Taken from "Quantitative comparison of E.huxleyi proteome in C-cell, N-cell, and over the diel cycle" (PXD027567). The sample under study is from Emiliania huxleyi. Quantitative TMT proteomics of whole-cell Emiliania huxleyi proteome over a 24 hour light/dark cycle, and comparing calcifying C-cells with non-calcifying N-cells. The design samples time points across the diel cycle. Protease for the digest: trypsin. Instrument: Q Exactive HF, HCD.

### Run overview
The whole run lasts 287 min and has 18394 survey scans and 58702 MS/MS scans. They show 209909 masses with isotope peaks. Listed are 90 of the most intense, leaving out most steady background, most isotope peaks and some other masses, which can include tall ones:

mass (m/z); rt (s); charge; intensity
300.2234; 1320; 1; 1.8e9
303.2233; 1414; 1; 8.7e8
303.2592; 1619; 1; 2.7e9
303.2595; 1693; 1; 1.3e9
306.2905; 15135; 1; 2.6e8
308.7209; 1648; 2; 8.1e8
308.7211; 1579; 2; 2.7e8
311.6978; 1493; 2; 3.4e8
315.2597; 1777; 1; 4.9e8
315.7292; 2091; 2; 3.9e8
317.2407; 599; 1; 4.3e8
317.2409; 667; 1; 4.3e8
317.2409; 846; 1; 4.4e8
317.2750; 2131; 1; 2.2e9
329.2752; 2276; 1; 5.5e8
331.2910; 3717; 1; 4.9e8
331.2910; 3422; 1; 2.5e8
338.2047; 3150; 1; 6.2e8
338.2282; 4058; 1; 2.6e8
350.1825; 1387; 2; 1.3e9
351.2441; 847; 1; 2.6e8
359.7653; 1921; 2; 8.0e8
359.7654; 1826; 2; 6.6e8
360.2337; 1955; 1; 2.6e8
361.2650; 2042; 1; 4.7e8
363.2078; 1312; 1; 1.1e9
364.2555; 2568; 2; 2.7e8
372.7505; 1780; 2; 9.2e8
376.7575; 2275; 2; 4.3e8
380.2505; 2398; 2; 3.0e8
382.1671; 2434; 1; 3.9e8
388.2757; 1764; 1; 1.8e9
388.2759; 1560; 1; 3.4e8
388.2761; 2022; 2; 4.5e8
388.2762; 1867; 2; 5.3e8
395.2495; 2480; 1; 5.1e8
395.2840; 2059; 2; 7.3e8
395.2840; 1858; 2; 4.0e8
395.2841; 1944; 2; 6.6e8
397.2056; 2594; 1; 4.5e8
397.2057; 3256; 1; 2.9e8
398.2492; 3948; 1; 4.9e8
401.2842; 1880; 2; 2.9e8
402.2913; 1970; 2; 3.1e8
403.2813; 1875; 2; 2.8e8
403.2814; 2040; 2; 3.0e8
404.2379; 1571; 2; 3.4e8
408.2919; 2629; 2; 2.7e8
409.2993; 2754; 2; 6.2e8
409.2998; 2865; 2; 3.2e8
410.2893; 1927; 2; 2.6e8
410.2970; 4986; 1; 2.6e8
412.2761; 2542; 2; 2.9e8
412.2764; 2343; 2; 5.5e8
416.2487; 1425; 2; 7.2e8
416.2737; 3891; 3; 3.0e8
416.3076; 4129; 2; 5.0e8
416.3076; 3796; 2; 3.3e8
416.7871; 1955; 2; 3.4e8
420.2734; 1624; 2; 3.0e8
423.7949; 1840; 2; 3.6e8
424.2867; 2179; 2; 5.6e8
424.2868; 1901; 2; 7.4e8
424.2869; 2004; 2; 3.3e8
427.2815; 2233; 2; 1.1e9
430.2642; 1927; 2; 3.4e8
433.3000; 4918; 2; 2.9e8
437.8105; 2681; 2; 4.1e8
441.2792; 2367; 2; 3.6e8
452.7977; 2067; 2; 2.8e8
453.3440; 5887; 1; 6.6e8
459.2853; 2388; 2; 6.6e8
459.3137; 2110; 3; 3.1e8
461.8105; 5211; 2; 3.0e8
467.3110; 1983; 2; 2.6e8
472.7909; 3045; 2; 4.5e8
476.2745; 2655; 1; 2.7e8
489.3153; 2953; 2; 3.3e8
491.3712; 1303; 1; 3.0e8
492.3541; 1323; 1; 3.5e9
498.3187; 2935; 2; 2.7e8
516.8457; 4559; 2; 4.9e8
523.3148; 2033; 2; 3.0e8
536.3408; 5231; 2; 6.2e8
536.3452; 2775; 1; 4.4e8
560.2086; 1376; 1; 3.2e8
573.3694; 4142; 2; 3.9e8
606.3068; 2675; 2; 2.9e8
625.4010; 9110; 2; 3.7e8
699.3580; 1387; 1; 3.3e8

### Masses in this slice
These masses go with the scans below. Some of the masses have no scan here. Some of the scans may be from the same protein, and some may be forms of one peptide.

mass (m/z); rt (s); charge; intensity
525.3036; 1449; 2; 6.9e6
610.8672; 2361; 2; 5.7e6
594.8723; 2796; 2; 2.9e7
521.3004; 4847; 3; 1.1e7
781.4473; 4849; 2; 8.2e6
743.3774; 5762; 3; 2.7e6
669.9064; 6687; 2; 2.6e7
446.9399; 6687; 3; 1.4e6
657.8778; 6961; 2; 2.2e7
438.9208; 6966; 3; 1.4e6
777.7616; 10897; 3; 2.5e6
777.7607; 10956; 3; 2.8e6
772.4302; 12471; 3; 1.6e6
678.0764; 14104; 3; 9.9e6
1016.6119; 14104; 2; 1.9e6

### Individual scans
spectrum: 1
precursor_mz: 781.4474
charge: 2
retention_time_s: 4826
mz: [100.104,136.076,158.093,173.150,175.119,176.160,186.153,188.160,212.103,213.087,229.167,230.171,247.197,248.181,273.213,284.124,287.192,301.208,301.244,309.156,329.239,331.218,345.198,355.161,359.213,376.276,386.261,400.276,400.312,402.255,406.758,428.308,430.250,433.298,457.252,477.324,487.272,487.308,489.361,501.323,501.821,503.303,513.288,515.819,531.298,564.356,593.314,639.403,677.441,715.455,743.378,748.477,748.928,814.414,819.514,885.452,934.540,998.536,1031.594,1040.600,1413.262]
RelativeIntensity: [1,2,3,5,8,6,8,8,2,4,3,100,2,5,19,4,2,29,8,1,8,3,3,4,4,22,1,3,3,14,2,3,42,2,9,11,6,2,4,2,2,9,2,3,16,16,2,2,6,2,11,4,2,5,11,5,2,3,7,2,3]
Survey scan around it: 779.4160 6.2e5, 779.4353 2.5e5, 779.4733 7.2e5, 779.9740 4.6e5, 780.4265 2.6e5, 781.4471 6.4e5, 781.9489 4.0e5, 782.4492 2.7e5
Suggested sequence: [TMT6plex]-AETPDAALSTK[TMT6plex]
P(correct): 0.99
Source protein: Gfo/Idh/MocA-like oxidoreductase N-terminal domain-containing protein (EHUX00137_LOCUS18979, A0A6V2RGI0)
Labelled peaks: y1 376.28, y2 477.32, y3 564.36, y4 677.44, y5 748.48, y6 819.51, y7 934.54, y8 1031.59, b1 301.21, b2 430.25, b3 531.30, b5 743.38, b6 814.41, b7 885.45, b8 998.54, b3-H2O 513.29, a1 273.21, a2 402.26, a3 503.30, internal PD 213.09, internal PDA 284.12, internal PDAA 355.16, whole tag 230.17

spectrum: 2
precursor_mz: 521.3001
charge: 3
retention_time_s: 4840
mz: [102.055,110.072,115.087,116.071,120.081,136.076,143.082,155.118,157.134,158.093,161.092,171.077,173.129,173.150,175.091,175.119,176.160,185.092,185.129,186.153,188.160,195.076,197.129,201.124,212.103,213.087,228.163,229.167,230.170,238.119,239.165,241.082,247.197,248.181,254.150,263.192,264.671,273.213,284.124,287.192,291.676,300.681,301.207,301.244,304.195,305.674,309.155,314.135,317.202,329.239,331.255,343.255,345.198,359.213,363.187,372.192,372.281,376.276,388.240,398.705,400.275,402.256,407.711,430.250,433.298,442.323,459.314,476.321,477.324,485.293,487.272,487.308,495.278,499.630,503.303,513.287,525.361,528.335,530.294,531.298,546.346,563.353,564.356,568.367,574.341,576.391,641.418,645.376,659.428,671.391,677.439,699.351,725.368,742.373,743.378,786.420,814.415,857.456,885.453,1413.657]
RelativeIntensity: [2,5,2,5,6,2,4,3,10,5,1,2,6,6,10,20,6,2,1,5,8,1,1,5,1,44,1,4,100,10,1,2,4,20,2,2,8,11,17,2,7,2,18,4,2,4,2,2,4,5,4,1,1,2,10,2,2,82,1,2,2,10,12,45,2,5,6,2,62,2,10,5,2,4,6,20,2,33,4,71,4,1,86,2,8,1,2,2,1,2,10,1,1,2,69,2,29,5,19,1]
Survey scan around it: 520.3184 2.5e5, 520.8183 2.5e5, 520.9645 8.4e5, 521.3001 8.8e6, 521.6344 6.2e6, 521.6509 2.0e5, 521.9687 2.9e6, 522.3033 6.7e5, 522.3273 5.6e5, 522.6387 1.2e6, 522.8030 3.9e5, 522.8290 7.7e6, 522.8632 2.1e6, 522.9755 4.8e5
The same neutral mass as scan 1, in a different charge state and at about the same time. Shared peaks include that scan's b3, b5, b6, b7, y1, y2, y3 and y4.
Suggested sequence: [TMT6plex]-AETPDAALSTK[TMT6plex]
P(correct): 0.99
Source protein: Gfo/Idh/MocA-like oxidoreductase N-terminal domain-containing protein (EHUX00137_LOCUS18979, A0A6V2RGI0)
Labelled peaks: y1 376.28, y2 477.32, y2++ 239.17, y3 564.36, y4 677.44, b1 301.21, b2 430.25, b3 531.30, b5 743.38, b6 814.42, b7 885.45, y2-H2O 459.31, y3-H2O 546.35, y4-H2O 659.43, b3-H2O 513.29, b5-H2O 725.37, a1 273.21, a2 402.26, a3 503.30, a6 786.42, a7 857.46, internal AA-CO 115.09, internal AA 143.08, internal AL-CO 157.13, internal LS-CO 173.13, internal PD-CO 185.09, internal AL 185.13, internal LS 201.12, internal PD 213.09, internal PDA 284.12, internal TPD 314.14, imm(E) 102.06, whole tag 230.17

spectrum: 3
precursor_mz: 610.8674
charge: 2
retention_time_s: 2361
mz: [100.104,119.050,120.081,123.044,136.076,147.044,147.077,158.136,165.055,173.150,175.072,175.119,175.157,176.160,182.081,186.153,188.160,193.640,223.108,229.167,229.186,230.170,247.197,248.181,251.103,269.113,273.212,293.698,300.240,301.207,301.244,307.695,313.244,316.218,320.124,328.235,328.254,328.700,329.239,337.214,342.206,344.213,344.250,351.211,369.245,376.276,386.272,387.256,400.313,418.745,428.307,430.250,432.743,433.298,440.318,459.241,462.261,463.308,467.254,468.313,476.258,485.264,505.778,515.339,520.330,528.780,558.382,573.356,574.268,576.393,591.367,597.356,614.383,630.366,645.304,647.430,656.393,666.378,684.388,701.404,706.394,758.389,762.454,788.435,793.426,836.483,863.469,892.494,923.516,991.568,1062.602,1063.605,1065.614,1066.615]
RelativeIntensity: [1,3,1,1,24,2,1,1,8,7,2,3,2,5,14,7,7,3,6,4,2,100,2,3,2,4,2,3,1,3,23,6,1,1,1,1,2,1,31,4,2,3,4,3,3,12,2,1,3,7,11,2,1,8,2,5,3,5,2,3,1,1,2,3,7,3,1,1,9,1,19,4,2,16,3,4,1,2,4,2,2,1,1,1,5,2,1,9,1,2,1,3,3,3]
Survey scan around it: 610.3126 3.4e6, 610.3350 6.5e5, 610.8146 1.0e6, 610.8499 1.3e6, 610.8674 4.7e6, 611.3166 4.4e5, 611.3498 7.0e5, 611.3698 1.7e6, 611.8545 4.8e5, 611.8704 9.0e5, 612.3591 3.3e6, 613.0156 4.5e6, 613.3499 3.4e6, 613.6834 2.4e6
Suggested sequence: [TMT6plex]-VVSDASGK[TMT6plex]
P(correct): 0.99
Source protein: Gfo/Idh/MocA-like oxidoreductase N-terminal domain-containing protein (EHUX00137_LOCUS18979, A0A6V2RGI0)
Labelled peaks: y1 376.28, y2 433.30, y3 520.33, y4 591.37, y5 706.39, y6 793.43, y7 892.49, b1 329.24, b2 428.31, b3 515.34, b4 630.37, b5 701.40, b6 788.44, y4-H2O 573.36, a1 301.24, a2 400.31, whole tag 230.17

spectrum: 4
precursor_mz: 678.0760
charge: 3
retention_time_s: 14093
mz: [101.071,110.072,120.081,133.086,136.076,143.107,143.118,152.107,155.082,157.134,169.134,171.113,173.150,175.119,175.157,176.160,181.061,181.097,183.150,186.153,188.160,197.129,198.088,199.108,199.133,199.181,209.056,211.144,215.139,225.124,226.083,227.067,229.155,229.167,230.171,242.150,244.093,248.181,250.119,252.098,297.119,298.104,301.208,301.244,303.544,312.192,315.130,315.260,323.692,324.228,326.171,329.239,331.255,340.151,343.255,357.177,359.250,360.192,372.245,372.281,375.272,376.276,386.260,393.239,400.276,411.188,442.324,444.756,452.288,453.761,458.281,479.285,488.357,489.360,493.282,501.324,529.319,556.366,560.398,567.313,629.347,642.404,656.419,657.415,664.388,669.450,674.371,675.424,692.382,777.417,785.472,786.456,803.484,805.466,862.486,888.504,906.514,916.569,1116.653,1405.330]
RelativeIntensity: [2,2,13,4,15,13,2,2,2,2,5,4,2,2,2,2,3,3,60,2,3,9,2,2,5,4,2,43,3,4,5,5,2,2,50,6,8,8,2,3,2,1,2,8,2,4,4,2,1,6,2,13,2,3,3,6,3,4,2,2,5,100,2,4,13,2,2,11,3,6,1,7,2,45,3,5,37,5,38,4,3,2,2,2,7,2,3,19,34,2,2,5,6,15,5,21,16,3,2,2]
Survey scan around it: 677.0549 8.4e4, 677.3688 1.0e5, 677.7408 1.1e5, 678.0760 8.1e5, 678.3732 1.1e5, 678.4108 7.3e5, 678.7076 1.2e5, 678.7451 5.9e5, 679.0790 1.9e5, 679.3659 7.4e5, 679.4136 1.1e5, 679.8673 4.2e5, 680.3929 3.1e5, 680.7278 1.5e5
Suggested sequence: [TMT6plex]-VAEYLTPLLQDALK[TMT6plex]
P(correct): 0.99
Source protein: Gfo/Idh/MocA-like oxidoreductase N-terminal domain-containing protein (EHUX00137_LOCUS18979, A0A6V2RGI0)
Labelled peaks: y1 376.28, y2 489.36, y3 560.40, y4 675.42, y5 803.48, y6 916.57, b1 329.24, b2 400.28, b3 529.32, b4 692.38, b5 805.47, b6 906.51, b8 1116.65, y1-NH3 359.25, y4-H2O 657.42, y5-H2O 785.47, y5-NH3 786.46, y5-H2O++ 393.24, b4-H2O 674.37, b6-H2O 888.50, a1 301.24, a2 372.28, a3 501.32, a4 664.39, internal TP-CO 171.11, internal TP-H2O 181.10, internal PL-CO 183.15, internal LT-H2O 197.13, internal TP 199.11, internal PL 211.14, internal LT 215.14, internal LQ 242.15, internal QD 244.09, internal LTP 312.19, internal QDA 315.13, internal PLL 324.23, internal LQD 357.18, internal PLLQ 452.29, internal PLLQD 567.31, imm(Q) 101.07, imm(Y) 136.08, whole tag 230.17

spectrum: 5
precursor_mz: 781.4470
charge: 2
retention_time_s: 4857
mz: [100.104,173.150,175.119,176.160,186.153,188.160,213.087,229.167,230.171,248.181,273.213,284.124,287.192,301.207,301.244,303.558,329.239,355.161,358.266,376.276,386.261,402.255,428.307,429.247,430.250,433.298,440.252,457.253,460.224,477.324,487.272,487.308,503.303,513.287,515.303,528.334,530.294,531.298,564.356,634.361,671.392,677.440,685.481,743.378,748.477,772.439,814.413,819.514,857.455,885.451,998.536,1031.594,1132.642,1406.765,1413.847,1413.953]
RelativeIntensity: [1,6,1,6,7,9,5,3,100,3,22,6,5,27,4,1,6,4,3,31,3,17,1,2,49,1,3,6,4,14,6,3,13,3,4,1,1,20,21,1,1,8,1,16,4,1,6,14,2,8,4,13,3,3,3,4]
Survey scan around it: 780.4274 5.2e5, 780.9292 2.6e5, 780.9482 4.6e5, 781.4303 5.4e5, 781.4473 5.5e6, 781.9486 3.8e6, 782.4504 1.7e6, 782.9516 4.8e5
The same precursor as scan 1. Shared peaks include that scan's b8, y1, y2, y3, y4, y5, y6 and y8.
Suggested sequence: [TMT6plex]-AETPDAALSTK[TMT6plex]
P(correct): 0.99
Source protein: Gfo/Idh/MocA-like oxidoreductase N-terminal domain-containing protein (EHUX00137_LOCUS18979, A0A6V2RGI0)
Labelled peaks: y1 376.28, y2 477.32, y3 564.36, y4 677.44, y5 748.48, y6 819.51, y8 1031.59, y9 1132.64, b1 301.21, b2 430.25, b3 531.30, b5 743.38, b6 814.41, b7 885.45, b8 998.54, y1-H2O 358.27, b3-H2O 513.29, a1 273.21, a2 402.26, a3 503.30, a7 857.46, precursor-H2O++ 772.44, internal PD 213.09, internal PDA 284.12, internal PDAA 355.16, whole tag 230.17

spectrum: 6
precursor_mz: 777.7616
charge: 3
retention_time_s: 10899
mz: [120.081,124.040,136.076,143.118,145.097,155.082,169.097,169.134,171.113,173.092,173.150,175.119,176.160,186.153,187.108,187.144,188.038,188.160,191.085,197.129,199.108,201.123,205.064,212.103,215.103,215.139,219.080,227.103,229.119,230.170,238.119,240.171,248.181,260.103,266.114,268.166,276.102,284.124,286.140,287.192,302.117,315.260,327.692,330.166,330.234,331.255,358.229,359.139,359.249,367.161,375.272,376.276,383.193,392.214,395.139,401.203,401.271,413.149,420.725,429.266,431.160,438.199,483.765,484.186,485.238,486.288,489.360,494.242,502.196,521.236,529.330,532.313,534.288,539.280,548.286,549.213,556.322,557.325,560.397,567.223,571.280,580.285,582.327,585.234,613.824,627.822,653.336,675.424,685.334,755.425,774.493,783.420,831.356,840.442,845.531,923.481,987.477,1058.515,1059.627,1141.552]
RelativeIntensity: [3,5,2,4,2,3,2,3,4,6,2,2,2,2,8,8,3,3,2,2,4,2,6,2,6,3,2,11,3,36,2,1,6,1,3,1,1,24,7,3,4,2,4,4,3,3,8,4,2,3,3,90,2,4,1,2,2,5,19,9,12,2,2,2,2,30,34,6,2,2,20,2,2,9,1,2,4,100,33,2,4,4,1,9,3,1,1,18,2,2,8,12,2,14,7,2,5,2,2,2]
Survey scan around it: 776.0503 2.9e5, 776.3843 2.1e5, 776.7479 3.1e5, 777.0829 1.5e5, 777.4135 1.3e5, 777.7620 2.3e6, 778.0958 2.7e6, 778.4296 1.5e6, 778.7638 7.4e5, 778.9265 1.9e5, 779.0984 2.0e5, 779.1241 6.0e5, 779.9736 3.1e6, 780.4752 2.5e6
Suggested sequence: [TMT6plex]-GAAGAPEGM[Oxidation]ATIDVAVDALK[TMT6plex]
P(correct): 0.99
Source protein: Gfo/Idh/MocA-like oxidoreductase N-terminal domain-containing protein (EHUX00137_LOCUS18979, A0A6V2RGI0)
Labelled peaks: y1 376.28, y2 489.36, y3 560.40, y4 675.42, y5 774.49, y6 845.53, y8 1059.63, b1 287.19, b2 358.23, b3 429.27, b4 486.29, b5 557.33, b7 783.42, b8 840.44, b9 987.48, b10 1058.52, y1-NH3 359.25, b9-CH4SO 923.48, b11-H2O 1141.55, a2 330.23, a3 401.27, a5 529.33, a7 755.43, internal VA-CO 143.12, internal AT-CO 145.10, internal AT-H2O 155.08, internal AP 169.10, internal VA 171.11, internal AT 173.09, internal DV-CO 187.11, internal TI-CO 187.14, internal M[Oxidation]A-CO 191.09, internal TI-H2O 197.13, internal PE-CO 199.11, internal ID-CO 201.12, internal GM[Oxidation] 205.06, internal DV 215.10, internal TI 215.14, internal M[Oxidation]A 219.08, internal PE 227.10, internal ID 229.12, internal PEG-H2O 266.11, internal GM[Oxidation]A 276.10, internal PEG 284.12, internal DVA 286.14, internal TID 330.17, internal ATID 401.20, internal PEGM[Oxidation] 431.16, internal PEGM[Oxidation]A 502.20, whole tag 230.17

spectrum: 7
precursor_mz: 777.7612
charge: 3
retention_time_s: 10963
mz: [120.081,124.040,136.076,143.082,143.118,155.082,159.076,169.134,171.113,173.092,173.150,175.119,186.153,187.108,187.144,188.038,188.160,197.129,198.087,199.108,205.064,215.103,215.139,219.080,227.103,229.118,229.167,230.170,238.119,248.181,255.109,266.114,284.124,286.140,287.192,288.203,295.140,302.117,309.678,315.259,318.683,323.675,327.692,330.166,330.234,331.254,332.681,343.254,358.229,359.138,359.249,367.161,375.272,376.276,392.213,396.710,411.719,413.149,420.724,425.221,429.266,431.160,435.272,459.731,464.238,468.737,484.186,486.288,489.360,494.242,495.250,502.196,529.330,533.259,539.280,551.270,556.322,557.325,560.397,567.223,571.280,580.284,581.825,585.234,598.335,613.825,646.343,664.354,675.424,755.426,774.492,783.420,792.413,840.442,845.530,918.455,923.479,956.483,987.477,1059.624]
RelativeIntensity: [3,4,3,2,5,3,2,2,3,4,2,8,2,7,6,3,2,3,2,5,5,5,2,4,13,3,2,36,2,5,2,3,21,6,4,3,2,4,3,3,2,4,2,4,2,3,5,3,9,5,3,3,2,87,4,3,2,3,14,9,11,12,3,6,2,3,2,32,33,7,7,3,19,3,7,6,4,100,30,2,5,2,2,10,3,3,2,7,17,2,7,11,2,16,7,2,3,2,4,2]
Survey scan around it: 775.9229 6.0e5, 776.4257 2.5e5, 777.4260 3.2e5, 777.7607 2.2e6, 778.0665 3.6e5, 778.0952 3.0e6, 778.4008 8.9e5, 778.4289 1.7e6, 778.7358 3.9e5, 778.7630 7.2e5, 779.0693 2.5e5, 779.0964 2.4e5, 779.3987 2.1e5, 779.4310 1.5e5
Same precursor as scan 6. Recurring here: that scan's b9, y1, y2, y3, y4, y5, y6 and y8.
Suggested sequence: [TMT6plex]-GAAGAPEGM[Oxidation]ATIDVAVDALK[TMT6plex]
P(correct): 0.99
Source protein: Gfo/Idh/MocA-like oxidoreductase N-terminal domain-containing protein (EHUX00137_LOCUS18979, A0A6V2RGI0)
Labelled peaks: y1 376.28, y2 489.36, y3 560.40, y4 675.42, y5 774.49, y6 845.53, y8 1059.62, b1 287.19, b2 358.23, b3 429.27, b4 486.29, b5 557.33, b7 783.42, b8 840.44, b9 987.48, y1-NH3 359.25, b9-CH4SO 923.48, a2 330.23, a5 529.33, a7 755.43, internal AA 143.08, internal VA-CO 143.12, internal AT-H2O 155.08, internal VA 171.11, internal AT 173.09, internal DV-CO 187.11, internal TI-CO 187.14, internal TI-H2O 197.13, internal PE-CO 199.11, internal GM[Oxidation] 205.06, internal DV 215.10, internal TI 215.14, internal M[Oxidation]A 219.08, internal PE 227.10, internal ID 229.12, internal PEG-H2O 266.11, internal PEG 284.12, internal DVA 286.14, internal TID 330.17, internal PEGM[Oxidation] 431.16, internal PEGM[Oxidation]A 502.20, whole tag 230.17

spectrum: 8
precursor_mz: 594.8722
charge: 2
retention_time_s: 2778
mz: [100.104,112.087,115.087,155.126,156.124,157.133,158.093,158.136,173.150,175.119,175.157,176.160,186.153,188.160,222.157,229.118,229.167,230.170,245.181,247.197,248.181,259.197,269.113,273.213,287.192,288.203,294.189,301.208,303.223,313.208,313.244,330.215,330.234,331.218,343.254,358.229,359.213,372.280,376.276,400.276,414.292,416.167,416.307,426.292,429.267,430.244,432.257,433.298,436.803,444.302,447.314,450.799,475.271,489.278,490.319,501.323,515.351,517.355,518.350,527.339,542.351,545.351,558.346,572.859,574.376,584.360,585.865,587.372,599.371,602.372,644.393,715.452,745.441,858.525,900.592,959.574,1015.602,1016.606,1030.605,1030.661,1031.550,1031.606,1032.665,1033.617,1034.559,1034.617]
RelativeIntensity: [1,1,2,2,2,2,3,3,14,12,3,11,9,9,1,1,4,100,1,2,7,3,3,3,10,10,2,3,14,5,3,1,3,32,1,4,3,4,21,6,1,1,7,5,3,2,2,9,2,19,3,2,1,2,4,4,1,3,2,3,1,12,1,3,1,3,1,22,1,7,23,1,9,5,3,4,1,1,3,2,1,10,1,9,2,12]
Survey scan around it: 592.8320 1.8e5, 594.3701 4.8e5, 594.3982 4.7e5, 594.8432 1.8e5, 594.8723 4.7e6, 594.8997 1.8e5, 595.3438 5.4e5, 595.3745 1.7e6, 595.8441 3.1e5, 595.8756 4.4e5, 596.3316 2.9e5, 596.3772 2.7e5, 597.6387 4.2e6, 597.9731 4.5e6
Suggested sequence: [TMT6plex]-TLTGPGGK[TMT6plex]
P(correct): 0.99
Source protein: Gfo/Idh/MocA-like oxidoreductase N-terminal domain-containing protein (EHUX00137_LOCUS18979, A0A6V2RGI0)
Labelled peaks: y1 376.28, y2 433.30, y3 490.32, y4 587.37, y4++ 294.19, y5 644.39, y6 745.44, y7 858.53, b1 331.22, b2 444.30, b3 545.35, b4 602.37, b2-H2O 426.29, b3-H2O 527.34, b4-H2O 584.36, a1 303.22, a2 416.31, a3 517.36, a4 574.38, precursor-H2O++ 585.87, whole tag 230.17

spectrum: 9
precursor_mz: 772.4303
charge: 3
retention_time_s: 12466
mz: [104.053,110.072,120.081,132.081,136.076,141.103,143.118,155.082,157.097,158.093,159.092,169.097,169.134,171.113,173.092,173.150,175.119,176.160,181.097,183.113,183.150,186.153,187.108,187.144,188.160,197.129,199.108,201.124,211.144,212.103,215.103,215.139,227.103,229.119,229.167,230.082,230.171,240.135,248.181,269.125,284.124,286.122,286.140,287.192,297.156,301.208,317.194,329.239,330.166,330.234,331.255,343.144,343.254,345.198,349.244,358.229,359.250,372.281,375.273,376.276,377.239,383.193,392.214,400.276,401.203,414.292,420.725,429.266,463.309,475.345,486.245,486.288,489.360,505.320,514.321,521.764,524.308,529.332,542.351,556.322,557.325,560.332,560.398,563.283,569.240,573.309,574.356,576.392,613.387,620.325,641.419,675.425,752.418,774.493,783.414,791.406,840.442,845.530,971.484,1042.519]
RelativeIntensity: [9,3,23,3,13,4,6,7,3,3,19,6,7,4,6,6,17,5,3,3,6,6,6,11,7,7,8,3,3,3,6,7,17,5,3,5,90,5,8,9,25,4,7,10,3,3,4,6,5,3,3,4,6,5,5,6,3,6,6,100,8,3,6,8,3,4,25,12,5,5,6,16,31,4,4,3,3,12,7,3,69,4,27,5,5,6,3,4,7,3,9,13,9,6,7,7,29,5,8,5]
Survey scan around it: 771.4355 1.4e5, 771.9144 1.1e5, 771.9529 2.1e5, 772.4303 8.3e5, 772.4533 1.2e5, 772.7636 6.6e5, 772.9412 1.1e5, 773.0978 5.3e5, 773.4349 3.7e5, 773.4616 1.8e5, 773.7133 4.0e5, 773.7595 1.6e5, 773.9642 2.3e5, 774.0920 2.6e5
Against scan 7, the neutral mass is about 15.99 Da lighter. Shared peaks include scan 7's b7, b8, y1, y2, y3, y4, y5 and y6. Shifted by that mass: scan 7's b9 to 971.48.
Suggested sequence: [TMT6plex]-GAAGAPEGMATIDVAVDALK[TMT6plex]
P(correct): 0.99
Source protein: Gfo/Idh/MocA-like oxidoreductase N-terminal domain-containing protein (EHUX00137_LOCUS18979, A0A6V2RGI0)
Labelled peaks: y1 376.28, y2 489.36, y3 560.40, y4 675.43, y5 774.49, y6 845.53, b1 287.19, b2 358.23, b3 429.27, b4 486.29, b5 557.33, b7 783.41, b8 840.44, b9 971.48, b10 1042.52, y1-NH3 359.25, a2 330.23, a5 529.33, internal PEG 284.12, internal DVA 286.14, internal AGAP 297.16, internal TID 330.17, internal ATID 401.20, imm(M) 104.05, whole tag 230.17

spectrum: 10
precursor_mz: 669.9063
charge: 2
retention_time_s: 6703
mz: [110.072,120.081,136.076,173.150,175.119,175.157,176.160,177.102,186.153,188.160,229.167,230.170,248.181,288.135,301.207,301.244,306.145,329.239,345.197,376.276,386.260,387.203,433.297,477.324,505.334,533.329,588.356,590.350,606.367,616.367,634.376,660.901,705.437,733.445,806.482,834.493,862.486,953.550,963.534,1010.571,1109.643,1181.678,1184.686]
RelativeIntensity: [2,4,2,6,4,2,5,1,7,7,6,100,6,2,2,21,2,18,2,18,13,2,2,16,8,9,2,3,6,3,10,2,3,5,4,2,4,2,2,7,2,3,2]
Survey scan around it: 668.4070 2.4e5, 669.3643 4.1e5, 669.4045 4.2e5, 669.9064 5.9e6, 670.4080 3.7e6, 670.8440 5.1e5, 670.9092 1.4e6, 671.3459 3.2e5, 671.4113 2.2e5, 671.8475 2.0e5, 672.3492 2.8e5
Suggested sequence: [TMT6plex]-VGFTVETK[TMT6plex]
P(correct): 0.99
Source protein: Gfo/Idh/MocA-like oxidoreductase N-terminal domain-containing protein (EHUX00137_LOCUS18979, A0A6V2RGI0)
Labelled peaks: y1 376.28, y2 477.32, y3 606.37, y4 705.44, y5 806.48, y6 953.55, y7 1010.57, b1 329.24, b2 386.26, b3 533.33, b4 634.38, b5 733.45, b6 862.49, b7 963.53, y3-H2O 588.36, b4-H2O 616.37, a1 301.24, a3 505.33, a6 834.49, precursor-H2O++ 660.90, internal GFT-H2O 288.14, internal GFT 306.15, imm(F) 120.08, whole tag 230.17

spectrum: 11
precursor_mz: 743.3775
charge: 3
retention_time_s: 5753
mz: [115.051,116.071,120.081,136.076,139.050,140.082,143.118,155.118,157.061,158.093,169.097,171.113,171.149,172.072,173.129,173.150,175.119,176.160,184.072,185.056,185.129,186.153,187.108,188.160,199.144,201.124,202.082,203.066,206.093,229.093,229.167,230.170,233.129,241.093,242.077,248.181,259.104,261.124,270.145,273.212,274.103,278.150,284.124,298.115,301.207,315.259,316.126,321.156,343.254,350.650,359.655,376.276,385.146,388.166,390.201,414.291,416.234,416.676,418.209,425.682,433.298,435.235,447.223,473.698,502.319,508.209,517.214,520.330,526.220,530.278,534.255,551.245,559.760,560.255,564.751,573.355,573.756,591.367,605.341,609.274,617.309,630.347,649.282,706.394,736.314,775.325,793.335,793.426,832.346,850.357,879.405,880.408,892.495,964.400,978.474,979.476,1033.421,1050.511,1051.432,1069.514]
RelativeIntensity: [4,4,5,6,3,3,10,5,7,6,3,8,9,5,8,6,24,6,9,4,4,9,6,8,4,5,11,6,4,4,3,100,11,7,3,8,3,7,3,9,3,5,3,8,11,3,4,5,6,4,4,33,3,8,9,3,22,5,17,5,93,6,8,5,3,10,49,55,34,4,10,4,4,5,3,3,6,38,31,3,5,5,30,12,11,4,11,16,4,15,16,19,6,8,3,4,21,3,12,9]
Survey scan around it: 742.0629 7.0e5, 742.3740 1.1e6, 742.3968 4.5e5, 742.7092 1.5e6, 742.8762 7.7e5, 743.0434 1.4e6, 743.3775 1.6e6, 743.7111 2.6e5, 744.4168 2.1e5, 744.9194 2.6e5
Suggested sequence: [TMT6plex]-C[Carbamidomethyl]GSDSGGNSIAVVSDASGK[TMT6plex] via the M+2 peak
P(correct): 0.99
Source protein: Gfo/Idh/MocA-like oxidoreductase N-terminal domain-containing protein (EHUX00137_LOCUS18979, A0A6V2RGI0)
Labelled peaks: y1 376.28, y2 433.30, y3 520.33, y4 591.37, y5 706.39, y6 793.43, y7 892.50, b1 390.20, b2 447.22, b3 534.26, b4 649.28, b5 736.31, b6 793.34, b7 850.36, b8 964.40, b9 1051.43, y3-H2O 502.32, y4-H2O 573.36, b6-H2O 775.33, b7-H2O 832.35, b9-H2O 1033.42, internal SGG-H2O 184.07, internal SGG 202.08, internal GGN 229.09, internal GNS-H2O 241.09, internal GNS 259.10, internal SDA 274.10, internal SGGN 316.13, whole tag 230.17

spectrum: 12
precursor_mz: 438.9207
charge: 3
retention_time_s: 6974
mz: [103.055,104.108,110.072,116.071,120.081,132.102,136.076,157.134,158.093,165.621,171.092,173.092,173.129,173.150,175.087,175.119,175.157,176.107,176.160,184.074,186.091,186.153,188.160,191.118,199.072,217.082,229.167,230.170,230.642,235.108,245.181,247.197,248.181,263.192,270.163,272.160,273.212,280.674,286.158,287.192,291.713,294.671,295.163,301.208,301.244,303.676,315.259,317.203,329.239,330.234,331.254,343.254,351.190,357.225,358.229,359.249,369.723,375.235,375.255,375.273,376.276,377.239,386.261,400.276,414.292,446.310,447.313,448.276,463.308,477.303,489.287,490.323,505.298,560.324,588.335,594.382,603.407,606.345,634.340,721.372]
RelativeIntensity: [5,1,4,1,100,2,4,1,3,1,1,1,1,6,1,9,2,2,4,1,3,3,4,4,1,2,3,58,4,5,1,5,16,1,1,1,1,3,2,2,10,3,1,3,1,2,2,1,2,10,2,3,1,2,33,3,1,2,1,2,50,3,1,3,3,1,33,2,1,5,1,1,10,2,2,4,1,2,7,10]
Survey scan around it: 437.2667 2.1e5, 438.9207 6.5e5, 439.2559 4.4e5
Suggested sequence: [TMT6plex]-QFTDFAK[TMT6plex]
P(correct): 0.99
Source protein: Gfo/Idh/MocA-like oxidoreductase N-terminal domain-containing protein (EHUX00137_LOCUS18979, A0A6V2RGI0)
Labelled peaks: y1 376.28, y2 447.31, y3 594.38, b1 358.23, b2 505.30, b3 606.35, b4 721.37, y1-NH3 359.25, b3-H2O 588.34, a1 330.23, a2 477.30, internal TD-H2O 199.07, internal TD 217.08, imm(F) 120.08, whole tag 230.17

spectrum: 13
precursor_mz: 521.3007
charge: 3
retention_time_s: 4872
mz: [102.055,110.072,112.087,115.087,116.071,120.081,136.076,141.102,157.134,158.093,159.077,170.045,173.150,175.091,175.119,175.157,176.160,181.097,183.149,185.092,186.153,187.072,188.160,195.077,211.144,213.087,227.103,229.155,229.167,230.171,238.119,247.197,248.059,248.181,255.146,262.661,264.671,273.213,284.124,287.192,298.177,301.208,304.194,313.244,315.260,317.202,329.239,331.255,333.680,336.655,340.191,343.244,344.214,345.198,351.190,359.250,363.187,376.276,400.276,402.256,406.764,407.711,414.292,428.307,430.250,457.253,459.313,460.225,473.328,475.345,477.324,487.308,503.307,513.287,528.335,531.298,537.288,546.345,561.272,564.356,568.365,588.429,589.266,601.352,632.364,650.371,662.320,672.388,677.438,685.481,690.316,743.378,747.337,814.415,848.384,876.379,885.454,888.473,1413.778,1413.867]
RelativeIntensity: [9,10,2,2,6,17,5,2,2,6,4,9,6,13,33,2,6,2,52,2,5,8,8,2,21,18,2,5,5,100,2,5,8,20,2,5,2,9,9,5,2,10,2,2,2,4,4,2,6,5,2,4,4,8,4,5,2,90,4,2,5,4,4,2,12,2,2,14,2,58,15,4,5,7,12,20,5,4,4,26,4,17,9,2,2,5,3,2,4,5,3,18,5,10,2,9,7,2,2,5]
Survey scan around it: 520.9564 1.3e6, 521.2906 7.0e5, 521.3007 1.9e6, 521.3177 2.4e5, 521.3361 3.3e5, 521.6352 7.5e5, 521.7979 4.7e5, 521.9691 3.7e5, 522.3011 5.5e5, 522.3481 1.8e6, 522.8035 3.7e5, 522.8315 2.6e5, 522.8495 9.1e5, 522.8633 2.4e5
The same neutral mass as scan 1, at another charge. The peaks in common include scan 1's b3, b5, b6, b7, y1, y2, y3 and y4.
Suggested sequence: [TMT6plex]-AETPDAALSTK[TMT6plex]
P(correct): 0.99
Source protein: Gfo/Idh/MocA-like oxidoreductase N-terminal domain-containing protein (EHUX00137_LOCUS18979, A0A6V2RGI0)
Labelled peaks: y1 376.28, y2 477.32, y3 564.36, y4 677.44, b1 301.21, b2 430.25, b3 531.30, b5 743.38, b6 814.42, b7 885.45, y1-NH3 359.25, y2-H2O 459.31, y3-H2O 546.35, b3-H2O 513.29, a1 273.21, a2 402.26, a3 503.31, internal PDA 284.12, imm(E) 102.06, whole tag 230.17
Probable second peptide in the scan: [TMT6plex]-DDETGEPLVK[TMT6plex], charge 3, m/z 520.96; its peaks: b2 460.23, y2 475.35, y3 588.43, b3 589.27, y4 685.48, b4 690.32, b5 747.34, b6 876.38

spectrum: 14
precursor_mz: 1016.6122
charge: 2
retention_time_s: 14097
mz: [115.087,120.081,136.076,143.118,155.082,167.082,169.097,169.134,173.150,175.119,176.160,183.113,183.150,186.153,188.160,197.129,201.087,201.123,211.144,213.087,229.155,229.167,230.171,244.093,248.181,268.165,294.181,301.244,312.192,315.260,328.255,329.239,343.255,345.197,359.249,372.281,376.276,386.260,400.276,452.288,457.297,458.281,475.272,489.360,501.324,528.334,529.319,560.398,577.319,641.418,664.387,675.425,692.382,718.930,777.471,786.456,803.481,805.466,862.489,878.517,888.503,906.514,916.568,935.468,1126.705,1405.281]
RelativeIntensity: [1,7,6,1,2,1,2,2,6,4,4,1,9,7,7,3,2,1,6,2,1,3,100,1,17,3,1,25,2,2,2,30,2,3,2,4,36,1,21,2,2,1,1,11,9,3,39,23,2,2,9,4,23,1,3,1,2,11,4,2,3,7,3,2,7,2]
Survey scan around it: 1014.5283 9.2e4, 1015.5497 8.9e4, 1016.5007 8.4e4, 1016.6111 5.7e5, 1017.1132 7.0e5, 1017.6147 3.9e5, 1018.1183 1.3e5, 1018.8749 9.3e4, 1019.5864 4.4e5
The same neutral mass as scan 4, in a different charge state and at about the same time. The peaks in common include scan 4's b5, b6, y1, y2, y3, y4, y5 and y6.
Suggested sequence: [TMT6plex]-VAEYLTPLLQDALK[TMT6plex]
P(correct): 0.99
Source protein: Gfo/Idh/MocA-like oxidoreductase N-terminal domain-containing protein (EHUX00137_LOCUS18979, A0A6V2RGI0)
Labelled peaks: y1 376.28, y2 489.36, y3 560.40, y4 675.43, y5 803.48, y6 916.57, y8 1126.71, b1 329.24, b2 400.28, b3 529.32, b4 692.38, b5 805.47, b6 906.51, y1-NH3 359.25, y5-NH3 786.46, b6-H2O 888.50, a1 301.24, a2 372.28, a3 501.32, a4 664.39, a5 777.47, a6 878.52, internal PL-CO 183.15, internal AE 201.09, internal PL 211.14, internal QD 244.09, internal LTP-H2O 294.18, internal LTP 312.19, internal PLLQ 452.29, imm(Y) 136.08, whole tag 230.17

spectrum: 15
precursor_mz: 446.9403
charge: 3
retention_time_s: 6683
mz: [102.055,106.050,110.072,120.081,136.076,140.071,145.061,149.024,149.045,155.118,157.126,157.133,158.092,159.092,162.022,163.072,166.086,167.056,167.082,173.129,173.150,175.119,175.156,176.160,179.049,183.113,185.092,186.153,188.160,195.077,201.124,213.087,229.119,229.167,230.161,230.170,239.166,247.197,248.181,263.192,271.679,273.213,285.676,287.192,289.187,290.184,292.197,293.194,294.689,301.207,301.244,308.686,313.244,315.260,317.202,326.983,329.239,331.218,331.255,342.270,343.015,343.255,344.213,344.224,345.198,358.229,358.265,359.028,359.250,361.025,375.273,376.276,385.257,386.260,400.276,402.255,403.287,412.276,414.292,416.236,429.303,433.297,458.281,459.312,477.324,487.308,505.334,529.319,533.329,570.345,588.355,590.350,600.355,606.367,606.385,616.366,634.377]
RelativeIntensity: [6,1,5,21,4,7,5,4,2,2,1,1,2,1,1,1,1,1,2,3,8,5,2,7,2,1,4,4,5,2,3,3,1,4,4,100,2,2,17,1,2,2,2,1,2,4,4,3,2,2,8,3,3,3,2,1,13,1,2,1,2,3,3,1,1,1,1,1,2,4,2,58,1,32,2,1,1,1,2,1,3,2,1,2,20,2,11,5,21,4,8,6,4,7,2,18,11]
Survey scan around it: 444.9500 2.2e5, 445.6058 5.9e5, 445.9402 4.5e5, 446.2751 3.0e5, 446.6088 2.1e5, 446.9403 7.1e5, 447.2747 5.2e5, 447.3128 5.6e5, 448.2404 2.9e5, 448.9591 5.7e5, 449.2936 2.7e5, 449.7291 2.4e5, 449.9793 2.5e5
The same neutral mass as scan 10, at another charge and at about the same time. Shared peaks include that scan's b1, b2, b3, b4, y1, y2 and y3.
Suggested sequence: [TMT6plex]-VGFTVETK[TMT6plex]
P(correct): 0.99
Source protein: Gfo/Idh/MocA-like oxidoreductase N-terminal domain-containing protein (EHUX00137_LOCUS18979, A0A6V2RGI0)
Labelled peaks: y1 376.28, y2 477.32, y2++ 239.17, y3 606.37, b1 329.24, b2 386.26, b3 533.33, b4 634.38, y1-NH3 359.25, y2-H2O 459.31, y2-H2O++ 230.16, y3-H2O 588.36, y4-H2O++ 344.21, b4-H2O 616.37, a1 301.24, a2 358.27, a3 505.33, a4 606.39, internal TV-CO 173.13, internal TV-H2O 183.11, internal TV 201.12, internal VE 229.12, imm(E) 102.06, imm(F) 120.08, whole tag 230.17

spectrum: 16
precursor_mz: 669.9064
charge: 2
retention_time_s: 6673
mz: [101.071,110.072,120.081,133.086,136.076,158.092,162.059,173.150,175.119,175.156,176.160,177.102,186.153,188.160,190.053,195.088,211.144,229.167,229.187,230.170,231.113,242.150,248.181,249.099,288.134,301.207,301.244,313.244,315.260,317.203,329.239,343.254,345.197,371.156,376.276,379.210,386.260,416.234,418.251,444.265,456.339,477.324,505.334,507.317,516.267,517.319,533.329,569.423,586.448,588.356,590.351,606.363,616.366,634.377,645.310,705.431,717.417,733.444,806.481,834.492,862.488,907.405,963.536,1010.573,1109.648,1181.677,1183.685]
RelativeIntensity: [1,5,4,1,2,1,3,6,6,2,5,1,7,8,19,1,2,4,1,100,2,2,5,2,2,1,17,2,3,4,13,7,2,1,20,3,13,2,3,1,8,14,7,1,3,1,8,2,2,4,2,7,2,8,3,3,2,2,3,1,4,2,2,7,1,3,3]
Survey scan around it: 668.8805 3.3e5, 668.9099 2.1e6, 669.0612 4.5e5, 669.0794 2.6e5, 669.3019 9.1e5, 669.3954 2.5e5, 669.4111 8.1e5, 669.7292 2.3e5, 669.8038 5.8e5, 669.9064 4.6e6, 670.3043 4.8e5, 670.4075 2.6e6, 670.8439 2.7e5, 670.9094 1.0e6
Same precursor as scan 10. Shared peaks include that scan's b6, b7, y1, y2, y3, y4, y5 and y7.
Suggested sequence: [TMT6plex]-VGFTVETK[TMT6plex]
P(correct): 0.99
Source protein: Gfo/Idh/MocA-like oxidoreductase N-terminal domain-containing protein (EHUX00137_LOCUS18979, A0A6V2RGI0)
Labelled peaks: y1 376.28, y2 477.32, y3 606.36, y4 705.43, y5 806.48, y7 1010.57, b1 329.24, b2 386.26, b3 533.33, b4 634.38, b5 733.44, b6 862.49, b7 963.54, y3-H2O 588.36, b4-H2O 616.37, a1 301.24, a3 505.33, a6 834.49, imm(F) 120.08, whole tag 230.17

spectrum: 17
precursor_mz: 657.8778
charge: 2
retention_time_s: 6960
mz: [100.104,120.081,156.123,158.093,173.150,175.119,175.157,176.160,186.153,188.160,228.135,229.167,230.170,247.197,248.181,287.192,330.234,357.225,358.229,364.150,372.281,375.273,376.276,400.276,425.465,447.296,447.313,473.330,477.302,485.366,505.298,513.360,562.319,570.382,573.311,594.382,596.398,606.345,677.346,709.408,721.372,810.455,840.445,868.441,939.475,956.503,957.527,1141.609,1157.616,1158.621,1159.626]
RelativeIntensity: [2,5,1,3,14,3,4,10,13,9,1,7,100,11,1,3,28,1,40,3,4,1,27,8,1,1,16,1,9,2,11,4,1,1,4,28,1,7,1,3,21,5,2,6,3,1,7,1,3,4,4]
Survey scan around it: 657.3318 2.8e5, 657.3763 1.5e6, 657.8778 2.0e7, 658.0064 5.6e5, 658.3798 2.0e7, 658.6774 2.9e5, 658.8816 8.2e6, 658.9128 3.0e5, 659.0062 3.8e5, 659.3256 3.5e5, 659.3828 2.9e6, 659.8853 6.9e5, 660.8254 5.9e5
The same neutral mass as scan 12, in a different charge state and at about the same time. Shared peaks include scan 12's b1, b2, b3, b4, y1, y2 and y3.
Suggested sequence: [TMT6plex]-QFTDFAK[TMT6plex]
P(correct): 0.99
Source protein: Gfo/Idh/MocA-like oxidoreductase N-terminal domain-containing protein (EHUX00137_LOCUS18979, A0A6V2RGI0)
Labelled peaks: y1 376.28, y2 447.31, y3 594.38, y4 709.41, y5 810.46, y6 957.53, b1 358.23, b2 505.30, b3 606.35, b4 721.37, b5 868.44, b6 939.48, a1 330.23, a2 477.30, a5 840.45, internal FTD 364.15, imm(F) 120.08, whole tag 230.17

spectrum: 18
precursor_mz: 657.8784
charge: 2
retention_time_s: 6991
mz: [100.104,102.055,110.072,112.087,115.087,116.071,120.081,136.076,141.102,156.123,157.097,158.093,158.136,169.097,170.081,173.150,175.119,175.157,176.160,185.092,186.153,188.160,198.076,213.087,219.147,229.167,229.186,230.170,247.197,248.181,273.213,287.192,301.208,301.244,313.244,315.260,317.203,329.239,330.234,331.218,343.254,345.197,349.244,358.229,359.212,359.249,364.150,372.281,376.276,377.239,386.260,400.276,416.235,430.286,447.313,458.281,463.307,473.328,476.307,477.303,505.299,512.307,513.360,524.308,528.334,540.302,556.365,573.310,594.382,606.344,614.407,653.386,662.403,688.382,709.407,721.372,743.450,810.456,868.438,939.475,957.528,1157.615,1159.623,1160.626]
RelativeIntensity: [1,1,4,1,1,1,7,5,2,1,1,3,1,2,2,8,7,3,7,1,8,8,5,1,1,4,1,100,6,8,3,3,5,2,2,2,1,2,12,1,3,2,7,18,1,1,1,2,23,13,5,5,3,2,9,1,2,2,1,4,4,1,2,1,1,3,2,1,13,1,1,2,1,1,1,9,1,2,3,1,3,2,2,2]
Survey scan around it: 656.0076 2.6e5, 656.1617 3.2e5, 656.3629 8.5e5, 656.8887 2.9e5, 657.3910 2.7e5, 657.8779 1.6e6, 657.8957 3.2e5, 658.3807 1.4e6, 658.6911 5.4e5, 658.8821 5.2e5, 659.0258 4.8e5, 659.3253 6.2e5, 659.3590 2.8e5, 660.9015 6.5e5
The same precursor as scan 17. Recurring here: scan 17's b5, b6, y1, y2, y3, y4, y5 and y6.
Suggested sequence: [TMT6plex]-QFTDFAK[TMT6plex]
P(correct): 0.99
Source protein: Gfo/Idh/MocA-like oxidoreductase N-terminal domain-containing protein (EHUX00137_LOCUS18979, A0A6V2RGI0)
Labelled peaks: y1 376.28, y2 447.31, y3 594.38, y4 709.41, y5 810.46, y6 957.53, b1 358.23, b2 505.30, b3 606.34, b4 721.37, b5 868.44, b6 939.48, y1-NH3 359.25, y2-NH3 430.29, a1 330.23, a2 477.30, internal FTD 364.15, imm(F) 120.08, whole tag 230.17

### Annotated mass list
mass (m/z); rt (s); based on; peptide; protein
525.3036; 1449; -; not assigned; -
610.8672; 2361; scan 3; [TMT6plex]-VVSDASGK[TMT6plex]; Gfo/Idh/MocA-like oxidoreductase N-terminal domain-containing protein (A0A6V2RGI0)
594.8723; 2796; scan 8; [TMT6plex]-TLTGPGGK[TMT6plex]; Gfo/Idh/MocA-like oxidoreductase N-terminal domain-containing protein (A0A6V2RGI0)
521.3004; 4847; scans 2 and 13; [TMT6plex]-AETPDAALSTK[TMT6plex]; Gfo/Idh/MocA-like oxidoreductase N-terminal domain-containing protein (A0A6V2RGI0)
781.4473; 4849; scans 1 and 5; [TMT6plex]-AETPDAALSTK[TMT6plex]; Gfo/Idh/MocA-like oxidoreductase N-terminal domain-containing protein (A0A6V2RGI0)
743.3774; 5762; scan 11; [TMT6plex]-C[Carbamidomethyl]GSDSGGNSIAVVSDASGK[TMT6plex] via the M+2 peak; Gfo/Idh/MocA-like oxidoreductase N-terminal domain-containing protein (A0A6V2RGI0)
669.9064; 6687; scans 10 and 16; [TMT6plex]-VGFTVETK[TMT6plex]; Gfo/Idh/MocA-like oxidoreductase N-terminal domain-containing protein (A0A6V2RGI0)
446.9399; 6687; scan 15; [TMT6plex]-VGFTVETK[TMT6plex]; Gfo/Idh/MocA-like oxidoreductase N-terminal domain-containing protein (A0A6V2RGI0)
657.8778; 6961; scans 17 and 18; [TMT6plex]-QFTDFAK[TMT6plex]; Gfo/Idh/MocA-like oxidoreductase N-terminal domain-containing protein (A0A6V2RGI0)
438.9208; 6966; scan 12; [TMT6plex]-QFTDFAK[TMT6plex]; Gfo/Idh/MocA-like oxidoreductase N-terminal domain-containing protein (A0A6V2RGI0)
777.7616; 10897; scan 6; [TMT6plex]-GAAGAPEGM[Oxidation]ATIDVAVDALK[TMT6plex]; Gfo/Idh/MocA-like oxidoreductase N-terminal domain-containing protein (A0A6V2RGI0)
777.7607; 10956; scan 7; [TMT6plex]-GAAGAPEGM[Oxidation]ATIDVAVDALK[TMT6plex]; Gfo/Idh/MocA-like oxidoreductase N-terminal domain-containing protein (A0A6V2RGI0)
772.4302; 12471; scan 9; [TMT6plex]-GAAGAPEGMATIDVAVDALK[TMT6plex]; Gfo/Idh/MocA-like oxidoreductase N-terminal domain-containing protein (A0A6V2RGI0)
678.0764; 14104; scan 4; [TMT6plex]-VAEYLTPLLQDALK[TMT6plex]; Gfo/Idh/MocA-like oxidoreductase N-terminal domain-containing protein (A0A6V2RGI0)
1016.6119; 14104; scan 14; [TMT6plex]-VAEYLTPLLQDALK[TMT6plex]; Gfo/Idh/MocA-like oxidoreductase N-terminal domain-containing protein (A0A6V2RGI0)

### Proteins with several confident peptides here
- Scans 1, 2, 3, 4, 5, 6, 7, 8, 9, 10, 11, 12, 13, 14, 15, 16, 17 and 18: 8 peptides of Gfo/Idh/MocA-like oxidoreductase N-terminal domain-containing protein (EHUX00137_LOCUS18979, A0A6V2RGI0). These scans cover residues 277-299, 311-329, 334-344 and 380-413 of its 413 residues.